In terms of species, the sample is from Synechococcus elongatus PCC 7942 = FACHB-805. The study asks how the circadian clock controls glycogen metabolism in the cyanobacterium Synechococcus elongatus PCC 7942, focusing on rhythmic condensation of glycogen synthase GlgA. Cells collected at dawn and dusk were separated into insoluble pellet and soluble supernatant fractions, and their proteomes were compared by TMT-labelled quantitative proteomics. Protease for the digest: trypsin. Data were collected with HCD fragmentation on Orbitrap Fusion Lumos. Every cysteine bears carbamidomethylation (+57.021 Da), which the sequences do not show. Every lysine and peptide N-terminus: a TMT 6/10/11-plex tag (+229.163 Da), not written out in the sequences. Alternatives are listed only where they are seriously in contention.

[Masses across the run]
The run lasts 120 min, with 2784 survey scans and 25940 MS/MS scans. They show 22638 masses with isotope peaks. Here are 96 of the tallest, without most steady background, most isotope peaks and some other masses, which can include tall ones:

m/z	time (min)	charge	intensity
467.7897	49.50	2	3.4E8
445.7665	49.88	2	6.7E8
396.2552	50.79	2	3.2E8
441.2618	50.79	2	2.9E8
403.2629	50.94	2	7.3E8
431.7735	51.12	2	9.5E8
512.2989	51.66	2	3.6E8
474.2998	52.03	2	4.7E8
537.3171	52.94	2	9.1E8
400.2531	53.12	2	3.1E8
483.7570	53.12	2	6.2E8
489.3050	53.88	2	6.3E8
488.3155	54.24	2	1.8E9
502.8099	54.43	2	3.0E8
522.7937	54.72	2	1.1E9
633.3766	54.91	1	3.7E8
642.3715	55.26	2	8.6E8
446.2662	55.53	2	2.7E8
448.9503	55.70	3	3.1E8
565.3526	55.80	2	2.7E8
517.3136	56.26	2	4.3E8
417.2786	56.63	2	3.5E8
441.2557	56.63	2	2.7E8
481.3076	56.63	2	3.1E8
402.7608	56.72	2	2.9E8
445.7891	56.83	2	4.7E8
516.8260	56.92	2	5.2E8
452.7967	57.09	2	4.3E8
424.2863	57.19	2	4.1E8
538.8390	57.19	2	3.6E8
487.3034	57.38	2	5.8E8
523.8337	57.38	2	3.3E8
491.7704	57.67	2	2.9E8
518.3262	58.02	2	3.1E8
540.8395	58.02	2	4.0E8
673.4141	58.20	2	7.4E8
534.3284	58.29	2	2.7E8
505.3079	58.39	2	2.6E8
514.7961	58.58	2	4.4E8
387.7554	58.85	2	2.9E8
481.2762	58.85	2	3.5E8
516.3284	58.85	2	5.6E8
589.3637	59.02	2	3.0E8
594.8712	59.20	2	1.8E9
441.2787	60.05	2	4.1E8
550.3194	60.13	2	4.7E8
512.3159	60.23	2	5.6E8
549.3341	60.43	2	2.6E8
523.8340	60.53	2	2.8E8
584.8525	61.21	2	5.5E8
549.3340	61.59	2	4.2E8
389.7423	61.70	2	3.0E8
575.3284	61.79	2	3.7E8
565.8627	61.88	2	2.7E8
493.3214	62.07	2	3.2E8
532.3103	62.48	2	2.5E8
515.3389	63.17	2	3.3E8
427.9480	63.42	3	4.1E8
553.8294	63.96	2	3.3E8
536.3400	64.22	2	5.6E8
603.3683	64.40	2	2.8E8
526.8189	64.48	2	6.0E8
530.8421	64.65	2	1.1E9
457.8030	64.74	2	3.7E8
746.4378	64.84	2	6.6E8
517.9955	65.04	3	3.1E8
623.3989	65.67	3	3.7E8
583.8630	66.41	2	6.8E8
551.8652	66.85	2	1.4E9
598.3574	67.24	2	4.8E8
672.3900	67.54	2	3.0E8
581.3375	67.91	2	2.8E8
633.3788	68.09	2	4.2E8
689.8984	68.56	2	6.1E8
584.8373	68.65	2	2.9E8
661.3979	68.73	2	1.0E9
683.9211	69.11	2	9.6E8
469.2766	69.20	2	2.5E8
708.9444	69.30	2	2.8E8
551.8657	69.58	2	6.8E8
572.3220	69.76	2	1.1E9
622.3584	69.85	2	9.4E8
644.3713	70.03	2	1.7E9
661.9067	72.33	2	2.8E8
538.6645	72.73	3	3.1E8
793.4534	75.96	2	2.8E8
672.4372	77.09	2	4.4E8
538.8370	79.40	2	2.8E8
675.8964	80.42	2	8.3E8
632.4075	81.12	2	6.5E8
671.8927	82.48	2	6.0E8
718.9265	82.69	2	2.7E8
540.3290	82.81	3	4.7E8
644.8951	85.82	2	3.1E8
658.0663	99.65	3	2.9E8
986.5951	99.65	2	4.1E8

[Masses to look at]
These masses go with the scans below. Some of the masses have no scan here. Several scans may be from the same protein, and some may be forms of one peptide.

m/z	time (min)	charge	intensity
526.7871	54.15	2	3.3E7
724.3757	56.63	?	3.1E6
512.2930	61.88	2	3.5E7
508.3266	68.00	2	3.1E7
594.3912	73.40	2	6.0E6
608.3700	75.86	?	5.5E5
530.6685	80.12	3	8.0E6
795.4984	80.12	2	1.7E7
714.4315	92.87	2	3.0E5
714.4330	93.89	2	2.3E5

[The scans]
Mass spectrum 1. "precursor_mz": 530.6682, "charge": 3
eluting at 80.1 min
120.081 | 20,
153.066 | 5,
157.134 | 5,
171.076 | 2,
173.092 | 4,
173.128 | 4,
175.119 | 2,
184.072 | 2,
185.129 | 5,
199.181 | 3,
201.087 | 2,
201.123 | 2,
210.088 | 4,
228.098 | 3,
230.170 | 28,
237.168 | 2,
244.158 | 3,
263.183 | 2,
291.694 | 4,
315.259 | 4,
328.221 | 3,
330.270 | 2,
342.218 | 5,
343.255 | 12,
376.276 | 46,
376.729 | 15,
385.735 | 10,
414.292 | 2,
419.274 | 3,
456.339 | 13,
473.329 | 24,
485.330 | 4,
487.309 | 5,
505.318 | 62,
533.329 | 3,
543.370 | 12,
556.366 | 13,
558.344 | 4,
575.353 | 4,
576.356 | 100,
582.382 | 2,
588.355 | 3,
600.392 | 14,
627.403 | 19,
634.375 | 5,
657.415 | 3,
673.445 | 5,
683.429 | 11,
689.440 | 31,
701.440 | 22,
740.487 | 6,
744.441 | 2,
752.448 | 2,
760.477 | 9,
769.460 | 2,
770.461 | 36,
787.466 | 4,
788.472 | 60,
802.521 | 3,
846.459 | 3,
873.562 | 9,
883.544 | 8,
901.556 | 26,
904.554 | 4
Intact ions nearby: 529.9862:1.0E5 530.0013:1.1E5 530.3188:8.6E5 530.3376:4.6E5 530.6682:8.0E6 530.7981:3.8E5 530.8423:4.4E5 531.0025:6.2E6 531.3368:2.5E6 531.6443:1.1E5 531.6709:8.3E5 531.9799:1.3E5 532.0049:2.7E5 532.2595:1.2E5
Proposed sequence: LLSGTSLLAEK
Reliability: 99%
Protein: Glutamine--fructose-6-phosphate aminotransferase [isomerizing] (glmS, Q31QV3)
What each peak is:
120.081 | 20 <none>,
153.066 | 5 <none>,
157.134 | 5 <int. LA-CO>,
171.076 | 2 <none>,
173.092 | 4 <int. AE-CO>,
173.128 | 4 <int. LS-CO>,
175.119 | 2 <none>,
184.072 | 2 <none>,
185.129 | 5 <int. LA>,
199.181 | 3 <none>,
201.087 | 2 <int. AE>,
201.123 | 2 <int. LS>,
210.088 | 4 <none>,
228.098 | 3 <none>,
230.170 | 28 <intact tag>,
237.168 | 2 <none>,
244.158 | 3 <y(2)-H2O 2+>,
263.183 | 2 <none>,
291.694 | 4 <none>,
315.259 | 4 <a(1)>,
328.221 | 3 <none>,
330.270 | 2 <none>,
342.218 | 5 <none>,
343.255 | 12 <b(1)>,
376.276 | 46 <y(1)>,
376.729 | 15 <none>,
385.735 | 10 <none>,
414.292 | 2 <none>,
419.274 | 3 <none>,
456.339 | 13 <b(2)>,
473.329 | 24 <none>,
485.330 | 4 <none>,
487.309 | 5 <y(2)-H2O>,
505.318 | 62 <y(2)>,
533.329 | 3 <none>,
543.370 | 12 <b(3)>,
556.366 | 13 <none>,
558.344 | 4 <y(3)-H2O>,
575.353 | 4 <none>,
576.356 | 100 <y(3)>,
582.382 | 2 <b(4)-H2O>,
588.355 | 3 <none>,
600.392 | 14 <b(4)>,
627.403 | 19 <none>,
634.375 | 5 <none>,
657.415 | 3 <none>,
673.445 | 5 <a(5)>,
683.429 | 11 <b(5)-H2O>,
689.440 | 31 <y(4)>,
701.440 | 22 <b(5)>,
740.487 | 6 <none>,
744.441 | 2 <none>,
752.448 | 2 <none>,
760.477 | 9 <a(6)>,
769.460 | 2 <none>,
770.461 | 36 <b(6)-H2O>,
787.466 | 4 <none>,
788.472 | 60 <b(6)>,
802.521 | 3 <y(5)>,
846.459 | 3 <none>,
873.562 | 9 <a(7)>,
883.544 | 8 <b(7)-H2O>,
901.556 | 26 <b(7)>,
904.554 | 4 <none>
Probably co-isolated: AIAAALFNDPK [z=3] - b(2) (414.292), y(2) (473.329), b(3) (485.330), b(4) (556.366), y(3) (588.355), b(5) (627.403), b(6) (740.487)

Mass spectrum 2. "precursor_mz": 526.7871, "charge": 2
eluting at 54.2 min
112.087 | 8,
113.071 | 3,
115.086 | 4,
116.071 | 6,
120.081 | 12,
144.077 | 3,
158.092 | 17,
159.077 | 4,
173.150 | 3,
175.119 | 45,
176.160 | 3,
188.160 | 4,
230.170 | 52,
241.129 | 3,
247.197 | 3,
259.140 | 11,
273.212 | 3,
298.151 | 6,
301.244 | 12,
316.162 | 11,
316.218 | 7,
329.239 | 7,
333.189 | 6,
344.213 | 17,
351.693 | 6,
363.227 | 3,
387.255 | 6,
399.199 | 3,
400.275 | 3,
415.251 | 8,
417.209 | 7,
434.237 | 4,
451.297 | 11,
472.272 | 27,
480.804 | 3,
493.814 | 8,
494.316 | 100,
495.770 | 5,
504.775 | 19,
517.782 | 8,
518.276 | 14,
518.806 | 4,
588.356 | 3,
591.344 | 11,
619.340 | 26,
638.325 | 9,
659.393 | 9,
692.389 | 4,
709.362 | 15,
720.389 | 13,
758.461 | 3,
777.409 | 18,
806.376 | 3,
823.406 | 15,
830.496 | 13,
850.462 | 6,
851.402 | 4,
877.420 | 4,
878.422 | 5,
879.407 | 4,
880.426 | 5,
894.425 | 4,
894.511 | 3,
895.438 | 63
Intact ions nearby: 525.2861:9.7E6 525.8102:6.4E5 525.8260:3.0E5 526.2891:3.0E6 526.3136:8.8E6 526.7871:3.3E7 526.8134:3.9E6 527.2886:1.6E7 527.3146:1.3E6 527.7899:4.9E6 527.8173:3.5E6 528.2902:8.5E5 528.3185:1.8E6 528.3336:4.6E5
Proposed sequence: NAGFTGTR
Reliability: 99%
Protein: LL-diaminopimelate aminotransferase (dapL, Q31PY6)
What each peak is:
112.087 | 8 <R-NH3 immonium>,
113.071 | 3 <none>,
115.086 | 4 <none>,
116.071 | 6 <none>,
120.081 | 12 <F immonium>,
144.077 | 3 <none>,
158.092 | 17 <y(1)-NH3>,
159.077 | 4 <none>,
173.150 | 3 <none>,
175.119 | 45 <y(1)>,
176.160 | 3 <none>,
188.160 | 4 <none>,
230.170 | 52 <intact tag>,
241.129 | 3 <none>,
247.197 | 3 <none>,
259.140 | 11 <y(2)-NH3>,
273.212 | 3 <none>,
298.151 | 6 <none>,
301.244 | 12 <none>,
316.162 | 11 <y(3)-NH3>,
316.218 | 7 <a(1)>,
329.239 | 7 <none>,
333.189 | 6 <y(3)>,
344.213 | 17 <b(1)>,
351.693 | 6 <none>,
363.227 | 3 <none>,
387.255 | 6 <a(2)>,
399.199 | 3 <none>,
400.275 | 3 <none>,
415.251 | 8 <b(2)>,
417.209 | 7 <y(4)-NH3>,
434.237 | 4 <y(4)>,
451.297 | 11 <none>,
472.272 | 27 <b(3)>,
480.804 | 3 <none>,
493.814 | 8 <none>,
494.316 | 100 <none>,
495.770 | 5 <none>,
504.775 | 19 <none>,
517.782 | 8 <parent-H2O 2+>,
518.276 | 14 <parent-NH3 2+>,
518.806 | 4 <none>,
588.356 | 3 <none>,
591.344 | 11 <a(4)>,
619.340 | 26 <b(4)>,
638.325 | 9 <y(6)>,
659.393 | 9 <none>,
692.389 | 4 <a(5)>,
709.362 | 15 <y(7)>,
720.389 | 13 <b(5)>,
758.461 | 3 <none>,
777.409 | 18 <b(6)>,
806.376 | 3 <none>,
823.406 | 15 <none>,
830.496 | 13 <none>,
850.462 | 6 <none>,
851.402 | 4 <none>,
877.420 | 4 <none>,
878.422 | 5 <none>,
879.407 | 4 <none>,
880.426 | 5 <none>,
894.425 | 4 <none>,
894.511 | 3 <none>,
895.438 | 63 <none>

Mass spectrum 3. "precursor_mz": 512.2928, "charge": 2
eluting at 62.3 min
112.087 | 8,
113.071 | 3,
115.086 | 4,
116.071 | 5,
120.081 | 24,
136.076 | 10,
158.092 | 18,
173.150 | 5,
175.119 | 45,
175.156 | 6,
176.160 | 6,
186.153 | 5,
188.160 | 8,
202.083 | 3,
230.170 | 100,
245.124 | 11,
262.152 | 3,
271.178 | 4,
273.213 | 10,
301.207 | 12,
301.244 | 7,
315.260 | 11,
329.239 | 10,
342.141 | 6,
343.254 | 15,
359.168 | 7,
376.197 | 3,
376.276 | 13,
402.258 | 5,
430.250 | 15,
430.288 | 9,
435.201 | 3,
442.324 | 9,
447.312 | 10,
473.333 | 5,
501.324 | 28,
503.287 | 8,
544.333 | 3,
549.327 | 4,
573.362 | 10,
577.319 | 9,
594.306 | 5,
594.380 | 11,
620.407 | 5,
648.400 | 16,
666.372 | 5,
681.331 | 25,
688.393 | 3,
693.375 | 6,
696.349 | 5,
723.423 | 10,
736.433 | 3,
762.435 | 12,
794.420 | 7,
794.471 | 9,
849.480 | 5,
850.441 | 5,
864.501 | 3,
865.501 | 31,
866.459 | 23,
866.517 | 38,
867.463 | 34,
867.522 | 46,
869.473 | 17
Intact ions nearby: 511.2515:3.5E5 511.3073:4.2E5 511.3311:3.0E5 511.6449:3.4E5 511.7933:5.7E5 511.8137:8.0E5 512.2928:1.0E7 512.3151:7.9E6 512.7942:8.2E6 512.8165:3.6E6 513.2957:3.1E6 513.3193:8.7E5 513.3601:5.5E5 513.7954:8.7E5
Proposed sequence: ISAFNSR
Reliability: 99%
Protein: LL-diaminopimelate aminotransferase (dapL, Q31PY6)
What each peak is:
112.087 | 8 <R-NH3 immonium>,
113.071 | 3 <none>,
115.086 | 4 <none>,
116.071 | 5 <none>,
120.081 | 24 <F immonium>,
136.076 | 10 <none>,
158.092 | 18 <y(1)-NH3>,
173.150 | 5 <none>,
175.119 | 45 <y(1)>,
175.156 | 6 <none>,
176.160 | 6 <none>,
186.153 | 5 <none>,
188.160 | 8 <none>,
202.083 | 3 <none>,
230.170 | 100 <intact tag>,
245.124 | 11 <y(2)-NH3>,
262.152 | 3 <y(2)>,
271.178 | 4 <none>,
273.213 | 10 <none>,
301.207 | 12 <none>,
301.244 | 7 <none>,
315.260 | 11 <a(1)>,
329.239 | 10 <none>,
342.141 | 6 <none>,
343.254 | 15 <b(1)>,
359.168 | 7 <y(3)-NH3>,
376.197 | 3 <y(3)>,
376.276 | 13 <none>,
402.258 | 5 <none>,
430.250 | 15 <none>,
430.288 | 9 <b(2)>,
435.201 | 3 <none>,
442.324 | 9 <none>,
447.312 | 10 <none>,
473.333 | 5 <a(3)>,
501.324 | 28 <b(3)>,
503.287 | 8 <parent-H2O 2+>,
544.333 | 3 <none>,
549.327 | 4 <none>,
573.362 | 10 <none>,
577.319 | 9 <none>,
594.306 | 5 <y(5)>,
594.380 | 11 <none>,
620.407 | 5 <a(4)>,
648.400 | 16 <b(4)>,
666.372 | 5 <none>,
681.331 | 25 <y(6)>,
688.393 | 3 <none>,
693.375 | 6 <none>,
696.349 | 5 <none>,
723.423 | 10 <none>,
736.433 | 3 <none>,
762.435 | 12 <b(5)>,
794.420 | 7 <none>,
794.471 | 9 <none>,
849.480 | 5 <b(6)>,
850.441 | 5 <none>,
864.501 | 3 <none>,
865.501 | 31 <none>,
866.459 | 23 <none>,
866.517 | 38 <none>,
867.463 | 34 <none>,
867.522 | 46 <none>,
869.473 | 17 <none>

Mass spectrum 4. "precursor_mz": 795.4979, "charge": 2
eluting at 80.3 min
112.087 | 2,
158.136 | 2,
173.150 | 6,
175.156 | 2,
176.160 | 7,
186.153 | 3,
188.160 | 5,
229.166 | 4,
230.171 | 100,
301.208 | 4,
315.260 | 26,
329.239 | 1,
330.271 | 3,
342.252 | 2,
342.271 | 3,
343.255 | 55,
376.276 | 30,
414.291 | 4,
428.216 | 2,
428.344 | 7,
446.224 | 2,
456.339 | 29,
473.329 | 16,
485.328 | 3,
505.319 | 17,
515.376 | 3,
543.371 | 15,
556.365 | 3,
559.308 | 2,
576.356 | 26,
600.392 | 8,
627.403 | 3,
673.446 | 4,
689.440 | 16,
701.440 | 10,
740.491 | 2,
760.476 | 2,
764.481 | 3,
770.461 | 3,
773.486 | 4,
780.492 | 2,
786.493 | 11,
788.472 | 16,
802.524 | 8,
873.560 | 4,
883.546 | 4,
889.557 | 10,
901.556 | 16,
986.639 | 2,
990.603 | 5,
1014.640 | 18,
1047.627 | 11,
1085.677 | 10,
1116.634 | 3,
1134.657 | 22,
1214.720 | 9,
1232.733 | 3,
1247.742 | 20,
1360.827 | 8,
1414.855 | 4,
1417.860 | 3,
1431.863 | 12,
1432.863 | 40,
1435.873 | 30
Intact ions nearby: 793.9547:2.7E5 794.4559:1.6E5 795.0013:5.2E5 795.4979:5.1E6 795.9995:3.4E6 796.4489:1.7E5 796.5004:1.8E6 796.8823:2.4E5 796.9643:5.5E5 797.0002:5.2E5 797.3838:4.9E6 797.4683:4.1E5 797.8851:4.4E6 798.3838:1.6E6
The same neutral mass as scan 1, at another charge and at about the same time. The peaks in common include that scan's b(5), b(6), b(7), y(1), y(2), y(3), y(4) and y(5).
Proposed sequence: LLSGTSLLAEK
Reliability: 99%
Protein: Glutamine--fructose-6-phosphate aminotransferase [isomerizing] (glmS, Q31QV3)
What each peak is:
112.087 | 2 <none>,
158.136 | 2 <none>,
173.150 | 6 <none>,
175.156 | 2 <none>,
176.160 | 7 <none>,
186.153 | 3 <none>,
188.160 | 5 <none>,
229.166 | 4 <none>,
230.171 | 100 <intact tag>,
301.208 | 4 <none>,
315.260 | 26 <a(1)>,
329.239 | 1 <none>,
330.271 | 3 <none>,
342.252 | 2 <none>,
342.271 | 3 <none>,
343.255 | 55 <b(1)>,
376.276 | 30 <y(1)>,
414.291 | 4 <none>,
428.216 | 2 <none>,
428.344 | 7 <a(2)>,
446.224 | 2 <none>,
456.339 | 29 <b(2)>,
473.329 | 16 <none>,
485.328 | 3 <none>,
505.319 | 17 <y(2)>,
515.376 | 3 <a(3)>,
543.371 | 15 <b(3)>,
556.365 | 3 <none>,
559.308 | 2 <none>,
576.356 | 26 <y(3)>,
600.392 | 8 <b(4)>,
627.403 | 3 <none>,
673.446 | 4 <a(5)>,
689.440 | 16 <y(4)>,
701.440 | 10 <b(5)>,
740.491 | 2 <none>,
760.476 | 2 <a(6)>,
764.481 | 3 <none>,
770.461 | 3 <b(6)-H2O>,
773.486 | 4 <none>,
780.492 | 2 <none>,
786.493 | 11 <parent-H2O 2+>,
788.472 | 16 <b(6)>,
802.524 | 8 <y(5)>,
873.560 | 4 <a(7)>,
883.546 | 4 <b(7)-H2O>,
889.557 | 10 <y(6)>,
901.556 | 16 <b(7)>,
986.639 | 2 <a(8)>,
990.603 | 5 <y(7)>,
1014.640 | 18 <b(8)>,
1047.627 | 11 <y(8)>,
1085.677 | 10 <b(9)>,
1116.634 | 3 <none>,
1134.657 | 22 <y(9)>,
1214.720 | 9 <b(10)>,
1232.733 | 3 <none>,
1247.742 | 20 <y(10)>,
1360.827 | 8 <none>,
1414.855 | 4 <none>,
1417.860 | 3 <none>,
1431.863 | 12 <none>,
1432.863 | 40 <none>,
1435.873 | 30 <none>
Probably co-isolated: AIAAALFNDPK [z=2] - b(2) (414.291), y(2) (473.329), b(3) (485.328), b(4) (556.365), b(5) (627.403), b(6) (740.491), b(9) (1116.634)

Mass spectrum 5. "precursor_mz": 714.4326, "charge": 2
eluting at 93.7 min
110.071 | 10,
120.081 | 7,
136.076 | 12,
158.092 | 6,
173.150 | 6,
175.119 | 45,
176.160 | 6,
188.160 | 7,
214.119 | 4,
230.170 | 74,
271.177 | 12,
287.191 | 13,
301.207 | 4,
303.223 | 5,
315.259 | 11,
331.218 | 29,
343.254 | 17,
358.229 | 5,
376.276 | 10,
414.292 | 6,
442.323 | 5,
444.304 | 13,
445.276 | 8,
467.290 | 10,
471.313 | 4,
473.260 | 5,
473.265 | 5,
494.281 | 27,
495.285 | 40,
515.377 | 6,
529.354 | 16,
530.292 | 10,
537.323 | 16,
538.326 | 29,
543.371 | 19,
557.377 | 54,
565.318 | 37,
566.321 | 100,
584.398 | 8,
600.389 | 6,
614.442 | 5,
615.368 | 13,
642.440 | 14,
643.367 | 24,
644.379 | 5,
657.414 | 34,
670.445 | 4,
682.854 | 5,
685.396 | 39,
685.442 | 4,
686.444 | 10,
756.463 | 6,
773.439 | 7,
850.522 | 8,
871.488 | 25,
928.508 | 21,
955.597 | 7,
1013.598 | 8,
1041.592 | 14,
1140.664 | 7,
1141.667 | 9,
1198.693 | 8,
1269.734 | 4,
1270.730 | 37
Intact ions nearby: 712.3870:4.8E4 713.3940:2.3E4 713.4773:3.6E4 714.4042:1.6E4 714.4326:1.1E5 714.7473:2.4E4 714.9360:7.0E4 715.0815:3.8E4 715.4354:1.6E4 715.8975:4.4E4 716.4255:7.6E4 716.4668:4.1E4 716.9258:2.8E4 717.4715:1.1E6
Proposed sequence: GWGLIN(+0.98)GLVLR
Reliability: 99%
Protein: Acetylornithine aminotransferase (argD, Q31PP6)
What each peak is:
110.071 | 10 <none>,
120.081 | 7 <none>,
136.076 | 12 <none>,
158.092 | 6 <y(1)-NH3>,
173.150 | 6 <none>,
175.119 | 45 <y(1)>,
176.160 | 6 <none>,
188.160 | 7 <none>,
214.119 | 4 <none>,
230.170 | 74 <intact tag>,
271.177 | 12 <y(2)-NH3>,
287.191 | 13 <b(1)>,
301.207 | 4 <none>,
303.223 | 5 <none>,
315.259 | 11 <none>,
331.218 | 29 <none>,
343.254 | 17 <none>,
358.229 | 5 <none>,
376.276 | 10 <none>,
414.292 | 6 <none>,
442.323 | 5 <none>,
444.304 | 13 <none>,
445.276 | 8 <a(2)>,
467.290 | 10 <none>,
471.313 | 4 <none>,
473.260 | 5 <none>,
473.265 | 5 <none>,
494.281 | 27 <none>,
495.285 | 40 <none>,
515.377 | 6 <none>,
529.354 | 16 <none>,
530.292 | 10 <b(3)>,
537.323 | 16 <none>,
538.326 | 29 <none>,
543.371 | 19 <none>,
557.377 | 54 <y(5)>,
565.318 | 37 <none>,
566.321 | 100 <none>,
584.398 | 8 <none>,
600.389 | 6 <none>,
614.442 | 5 <none>,
615.368 | 13 <none>,
642.440 | 14 <none>,
643.367 | 24 <none>,
644.379 | 5 <none>,
657.414 | 34 <none>,
670.445 | 4 <none>,
682.854 | 5 <none>,
685.396 | 39 <none>,
685.442 | 4 <none>,
686.444 | 10 <none>,
756.463 | 6 <b(5)>,
773.439 | 7 <none>,
850.522 | 8 <none>,
871.488 | 25 <b(6)>,
928.508 | 21 <b(7)>,
955.597 | 7 <y(9)>,
1013.598 | 8 <a(8)>,
1041.592 | 14 <b(8)>,
1140.664 | 7 <b(9)>,
1141.667 | 9 <y(10)>,
1198.693 | 8 <none>,
1269.734 | 4 <none>,
1270.730 | 37 <none>

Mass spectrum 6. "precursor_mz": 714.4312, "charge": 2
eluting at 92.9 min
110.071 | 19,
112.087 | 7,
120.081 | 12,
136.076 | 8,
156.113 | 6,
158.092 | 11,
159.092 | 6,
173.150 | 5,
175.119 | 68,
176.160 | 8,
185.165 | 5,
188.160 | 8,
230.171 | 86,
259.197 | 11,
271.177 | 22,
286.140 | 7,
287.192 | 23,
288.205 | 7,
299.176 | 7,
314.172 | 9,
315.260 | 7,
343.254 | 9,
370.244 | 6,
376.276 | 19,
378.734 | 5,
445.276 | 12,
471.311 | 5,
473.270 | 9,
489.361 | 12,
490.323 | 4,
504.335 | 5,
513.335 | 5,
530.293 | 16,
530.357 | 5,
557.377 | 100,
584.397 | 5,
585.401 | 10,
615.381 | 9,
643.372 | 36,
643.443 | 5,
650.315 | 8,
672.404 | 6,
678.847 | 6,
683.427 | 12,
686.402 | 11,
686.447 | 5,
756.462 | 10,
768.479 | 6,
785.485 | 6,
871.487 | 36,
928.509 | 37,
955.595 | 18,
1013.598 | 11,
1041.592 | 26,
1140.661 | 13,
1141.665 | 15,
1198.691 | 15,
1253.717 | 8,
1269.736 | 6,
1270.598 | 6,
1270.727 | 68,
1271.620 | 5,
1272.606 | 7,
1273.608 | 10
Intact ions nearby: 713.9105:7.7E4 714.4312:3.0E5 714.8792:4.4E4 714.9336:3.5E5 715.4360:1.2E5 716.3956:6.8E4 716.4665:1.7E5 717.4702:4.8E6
Same precursor as scan 5. Recurring here: scan 5's b(6), b(7), b(8), b(9), y(1), y(5), y(9) and y(10).
Proposed sequence: GWGLIN(+0.98)GLVLR
Reliability: 99%
Protein: Acetylornithine aminotransferase (argD, Q31PP6)
What each peak is:
110.071 | 19 <none>,
112.087 | 7 <R-NH3 immonium>,
120.081 | 12 <none>,
136.076 | 8 <none>,
156.113 | 6 <none>,
158.092 | 11 <y(1)-NH3>,
159.092 | 6 <W immonium>,
173.150 | 5 <none>,
175.119 | 68 <y(1)>,
176.160 | 8 <none>,
185.165 | 5 <none>,
188.160 | 8 <none>,
230.171 | 86 <intact tag>,
259.197 | 11 <a(1)>,
271.177 | 22 <y(2)-NH3>,
286.140 | 7 <int. IN(+0.98)G>,
287.192 | 23 <b(1)>,
288.205 | 7 <y(2)>,
299.176 | 7 <none>,
314.172 | 9 <none>,
315.260 | 7 <none>,
343.254 | 9 <none>,
370.244 | 6 <y(3)-NH3>,
376.276 | 19 <none>,
378.734 | 5 <none>,
445.276 | 12 <a(2)>,
471.311 | 5 <none>,
473.270 | 9 <b(2)>,
489.361 | 12 <none>,
490.323 | 4 <none>,
504.335 | 5 <none>,
513.335 | 5 <none>,
530.293 | 16 <b(3)>,
530.357 | 5 <none>,
557.377 | 100 <y(5)>,
584.397 | 5 <none>,
585.401 | 10 <none>,
615.381 | 9 <a(4)>,
643.372 | 36 <b(4)>,
643.443 | 5 <none>,
650.315 | 8 <none>,
672.404 | 6 <y(6)>,
678.847 | 6 <none>,
683.427 | 12 <none>,
686.402 | 11 <none>,
686.447 | 5 <none>,
756.462 | 10 <b(5)>,
768.479 | 6 <none>,
785.485 | 6 <y(7)>,
871.487 | 36 <b(6)>,
928.509 | 37 <b(7)>,
955.595 | 18 <y(9)>,
1013.598 | 11 <a(8)>,
1041.592 | 26 <b(8)>,
1140.661 | 13 <b(9)>,
1141.665 | 15 <y(10)>,
1198.691 | 15 <none>,
1253.717 | 8 <none>,
1269.736 | 6 <none>,
1270.598 | 6 <none>,
1270.727 | 68 <none>,
1271.620 | 5 <none>,
1272.606 | 7 <none>,
1273.608 | 10 <none>

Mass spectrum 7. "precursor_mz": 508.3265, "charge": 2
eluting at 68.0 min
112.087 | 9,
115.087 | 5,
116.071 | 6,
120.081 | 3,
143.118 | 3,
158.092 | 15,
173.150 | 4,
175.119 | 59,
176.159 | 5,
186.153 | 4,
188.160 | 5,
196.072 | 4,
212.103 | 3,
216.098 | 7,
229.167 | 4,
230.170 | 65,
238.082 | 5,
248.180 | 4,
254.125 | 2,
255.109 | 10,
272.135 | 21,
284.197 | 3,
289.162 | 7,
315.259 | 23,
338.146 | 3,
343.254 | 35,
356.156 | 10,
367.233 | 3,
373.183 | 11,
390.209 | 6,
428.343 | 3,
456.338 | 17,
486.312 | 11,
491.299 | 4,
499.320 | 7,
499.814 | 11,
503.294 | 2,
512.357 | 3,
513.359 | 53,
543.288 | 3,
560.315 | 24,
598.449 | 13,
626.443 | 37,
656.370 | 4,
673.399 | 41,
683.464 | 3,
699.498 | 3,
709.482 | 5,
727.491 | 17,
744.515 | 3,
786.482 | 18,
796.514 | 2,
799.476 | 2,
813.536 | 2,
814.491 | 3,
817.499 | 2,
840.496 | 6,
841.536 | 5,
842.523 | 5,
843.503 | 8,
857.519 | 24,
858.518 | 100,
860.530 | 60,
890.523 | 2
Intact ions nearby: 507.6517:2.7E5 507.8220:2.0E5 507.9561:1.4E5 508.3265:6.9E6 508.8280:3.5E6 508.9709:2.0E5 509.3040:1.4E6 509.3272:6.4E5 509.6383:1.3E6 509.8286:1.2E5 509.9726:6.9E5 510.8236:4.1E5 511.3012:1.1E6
Proposed sequence: LLGITNR
Reliability: 99%
Protein: Glutamine--fructose-6-phosphate aminotransferase [isomerizing] (glmS, Q31QV3)
What each peak is:
112.087 | 9 <R-NH3 immonium>,
115.087 | 5 <none>,
116.071 | 6 <none>,
120.081 | 3 <none>,
143.118 | 3 <none>,
158.092 | 15 <y(1)-NH3>,
173.150 | 4 <none>,
175.119 | 59 <y(1)>,
176.159 | 5 <none>,
186.153 | 4 <none>,
188.160 | 5 <none>,
196.072 | 4 <none>,
212.103 | 3 <none>,
216.098 | 7 <int. TN>,
229.167 | 4 <none>,
230.170 | 65 <intact tag>,
238.082 | 5 <none>,
248.180 | 4 <none>,
254.125 | 2 <none>,
255.109 | 10 <none>,
272.135 | 21 <y(2)-NH3>,
284.197 | 3 <int. LGI>,
289.162 | 7 <y(2)>,
315.259 | 23 <a(1)>,
338.146 | 3 <none>,
343.254 | 35 <b(1)>,
356.156 | 10 <none>,
367.233 | 3 <none>,
373.183 | 11 <y(3)-NH3>,
390.209 | 6 <y(3)>,
428.343 | 3 <a(2)>,
456.338 | 17 <b(2)>,
486.312 | 11 <none>,
491.299 | 4 <none>,
499.320 | 7 <parent-H2O 2+>,
499.814 | 11 <parent-NH3 2+>,
503.294 | 2 <y(4)>,
512.357 | 3 <none>,
513.359 | 53 <b(3)>,
543.288 | 3 <y(5)-NH3>,
560.315 | 24 <y(5)>,
598.449 | 13 <a(4)>,
626.443 | 37 <b(4)>,
656.370 | 4 <y(6)-NH3>,
673.399 | 41 <y(6)>,
683.464 | 3 <none>,
699.498 | 3 <a(5)>,
709.482 | 5 <b(5)-H2O>,
727.491 | 17 <b(5)>,
744.515 | 3 <none>,
786.482 | 18 <none>,
796.514 | 2 <none>,
799.476 | 2 <none>,
813.536 | 2 <a(6)>,
814.491 | 3 <none>,
817.499 | 2 <none>,
840.496 | 6 <none>,
841.536 | 5 <b(6)>,
842.523 | 5 <none>,
843.503 | 8 <none>,
857.519 | 24 <none>,
858.518 | 100 <none>,
860.530 | 60 <none>,
890.523 | 2 <none>

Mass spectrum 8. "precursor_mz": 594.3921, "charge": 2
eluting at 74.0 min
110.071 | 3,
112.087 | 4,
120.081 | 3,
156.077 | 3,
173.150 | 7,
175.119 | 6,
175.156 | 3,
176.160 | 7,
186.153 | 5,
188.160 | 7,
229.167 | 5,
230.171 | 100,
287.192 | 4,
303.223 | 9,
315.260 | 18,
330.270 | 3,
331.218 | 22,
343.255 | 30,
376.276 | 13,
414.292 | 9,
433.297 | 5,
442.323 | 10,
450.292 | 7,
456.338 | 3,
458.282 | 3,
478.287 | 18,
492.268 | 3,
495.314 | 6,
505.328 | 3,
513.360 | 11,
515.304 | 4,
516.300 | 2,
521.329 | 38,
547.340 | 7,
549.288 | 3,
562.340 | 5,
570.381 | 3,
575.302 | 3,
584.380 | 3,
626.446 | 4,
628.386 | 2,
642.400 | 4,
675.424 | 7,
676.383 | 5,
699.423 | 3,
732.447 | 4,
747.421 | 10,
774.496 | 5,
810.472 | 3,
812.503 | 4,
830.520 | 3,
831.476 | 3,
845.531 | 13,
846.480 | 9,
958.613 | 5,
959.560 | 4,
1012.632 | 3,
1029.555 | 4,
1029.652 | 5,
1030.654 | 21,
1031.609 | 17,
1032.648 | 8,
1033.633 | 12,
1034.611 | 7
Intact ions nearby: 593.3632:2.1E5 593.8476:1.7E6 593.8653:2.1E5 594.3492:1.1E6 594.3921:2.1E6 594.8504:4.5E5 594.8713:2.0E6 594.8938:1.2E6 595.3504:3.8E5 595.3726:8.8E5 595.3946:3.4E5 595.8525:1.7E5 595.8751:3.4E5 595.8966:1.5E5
Proposed sequence: LAVLEGK
Reliability: 99%
Protein: Transaldolase (tal, Q5N127)
What each peak is:
110.071 | 3 <none>,
112.087 | 4 <none>,
120.081 | 3 <none>,
156.077 | 3 <none>,
173.150 | 7 <none>,
175.119 | 6 <none>,
175.156 | 3 <none>,
176.160 | 7 <none>,
186.153 | 5 <none>,
188.160 | 7 <none>,
229.167 | 5 <none>,
230.171 | 100 <intact tag>,
287.192 | 4 <none>,
303.223 | 9 <none>,
315.260 | 18 <a(1)>,
330.270 | 3 <none>,
331.218 | 22 <none>,
343.255 | 30 <b(1)>,
376.276 | 13 <y(1)>,
414.292 | 9 <b(2)>,
433.297 | 5 <y(2)>,
442.323 | 10 <none>,
450.292 | 7 <none>,
456.338 | 3 <none>,
458.282 | 3 <none>,
478.287 | 18 <none>,
492.268 | 3 <none>,
495.314 | 6 <none>,
505.328 | 3 <none>,
513.360 | 11 <b(3)>,
515.304 | 4 <none>,
516.300 | 2 <none>,
521.329 | 38 <none>,
547.340 | 7 <none>,
549.288 | 3 <none>,
562.340 | 5 <y(3)>,
570.381 | 3 <none>,
575.302 | 3 <none>,
584.380 | 3 <none>,
626.446 | 4 <b(4)>,
628.386 | 2 <none>,
642.400 | 4 <none>,
675.424 | 7 <y(4)>,
676.383 | 5 <none>,
699.423 | 3 <none>,
732.447 | 4 <none>,
747.421 | 10 <none>,
774.496 | 5 <y(5)>,
810.472 | 3 <none>,
812.503 | 4 <b(6)>,
830.520 | 3 <none>,
831.476 | 3 <none>,
845.531 | 13 <y(6)>,
846.480 | 9 <none>,
958.613 | 5 <none>,
959.560 | 4 <none>,
1012.632 | 3 <none>,
1029.555 | 4 <none>,
1029.652 | 5 <none>,
1030.654 | 21 <none>,
1031.609 | 17 <none>,
1032.648 | 8 <none>,
1033.633 | 12 <none>,
1034.611 | 7 <none>
Probably co-isolated: LVAEGNK [z=2] - b(2) (442.323), y(3) (547.340), b(4) (642.400), y(4) (676.383), b(5) (699.423), y(5) (747.421), y(6) (846.480)

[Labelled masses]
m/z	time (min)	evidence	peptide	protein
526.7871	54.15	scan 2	NAGFTGTR	dapL
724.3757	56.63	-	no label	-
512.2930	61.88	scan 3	ISAFNSR	dapL
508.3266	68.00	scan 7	LLGITNR	glmS
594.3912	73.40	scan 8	LAVLEGK	tal
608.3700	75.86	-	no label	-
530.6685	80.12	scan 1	LLSGTSLLAEK	glmS
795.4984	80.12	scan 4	LLSGTSLLAEK	glmS
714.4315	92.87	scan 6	GWGLIN(+0.98)GLVLR	argD
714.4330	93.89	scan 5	GWGLIN(+0.98)GLVLR	argD

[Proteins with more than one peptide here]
- Scans 1, 4 and 7: 2 peptides of Glutamine--fructose-6-phosphate aminotransferase [isomerizing] (glmS, Q31QV3). These scans cover residues 245-255 and 403-409 of its 641 residues.
- Scans 2 and 3: 2 peptides of LL-diaminopimelate aminotransferase (dapL, Q31PY6). These scans cover residues 250-257 and 389-395 of its 411 residues.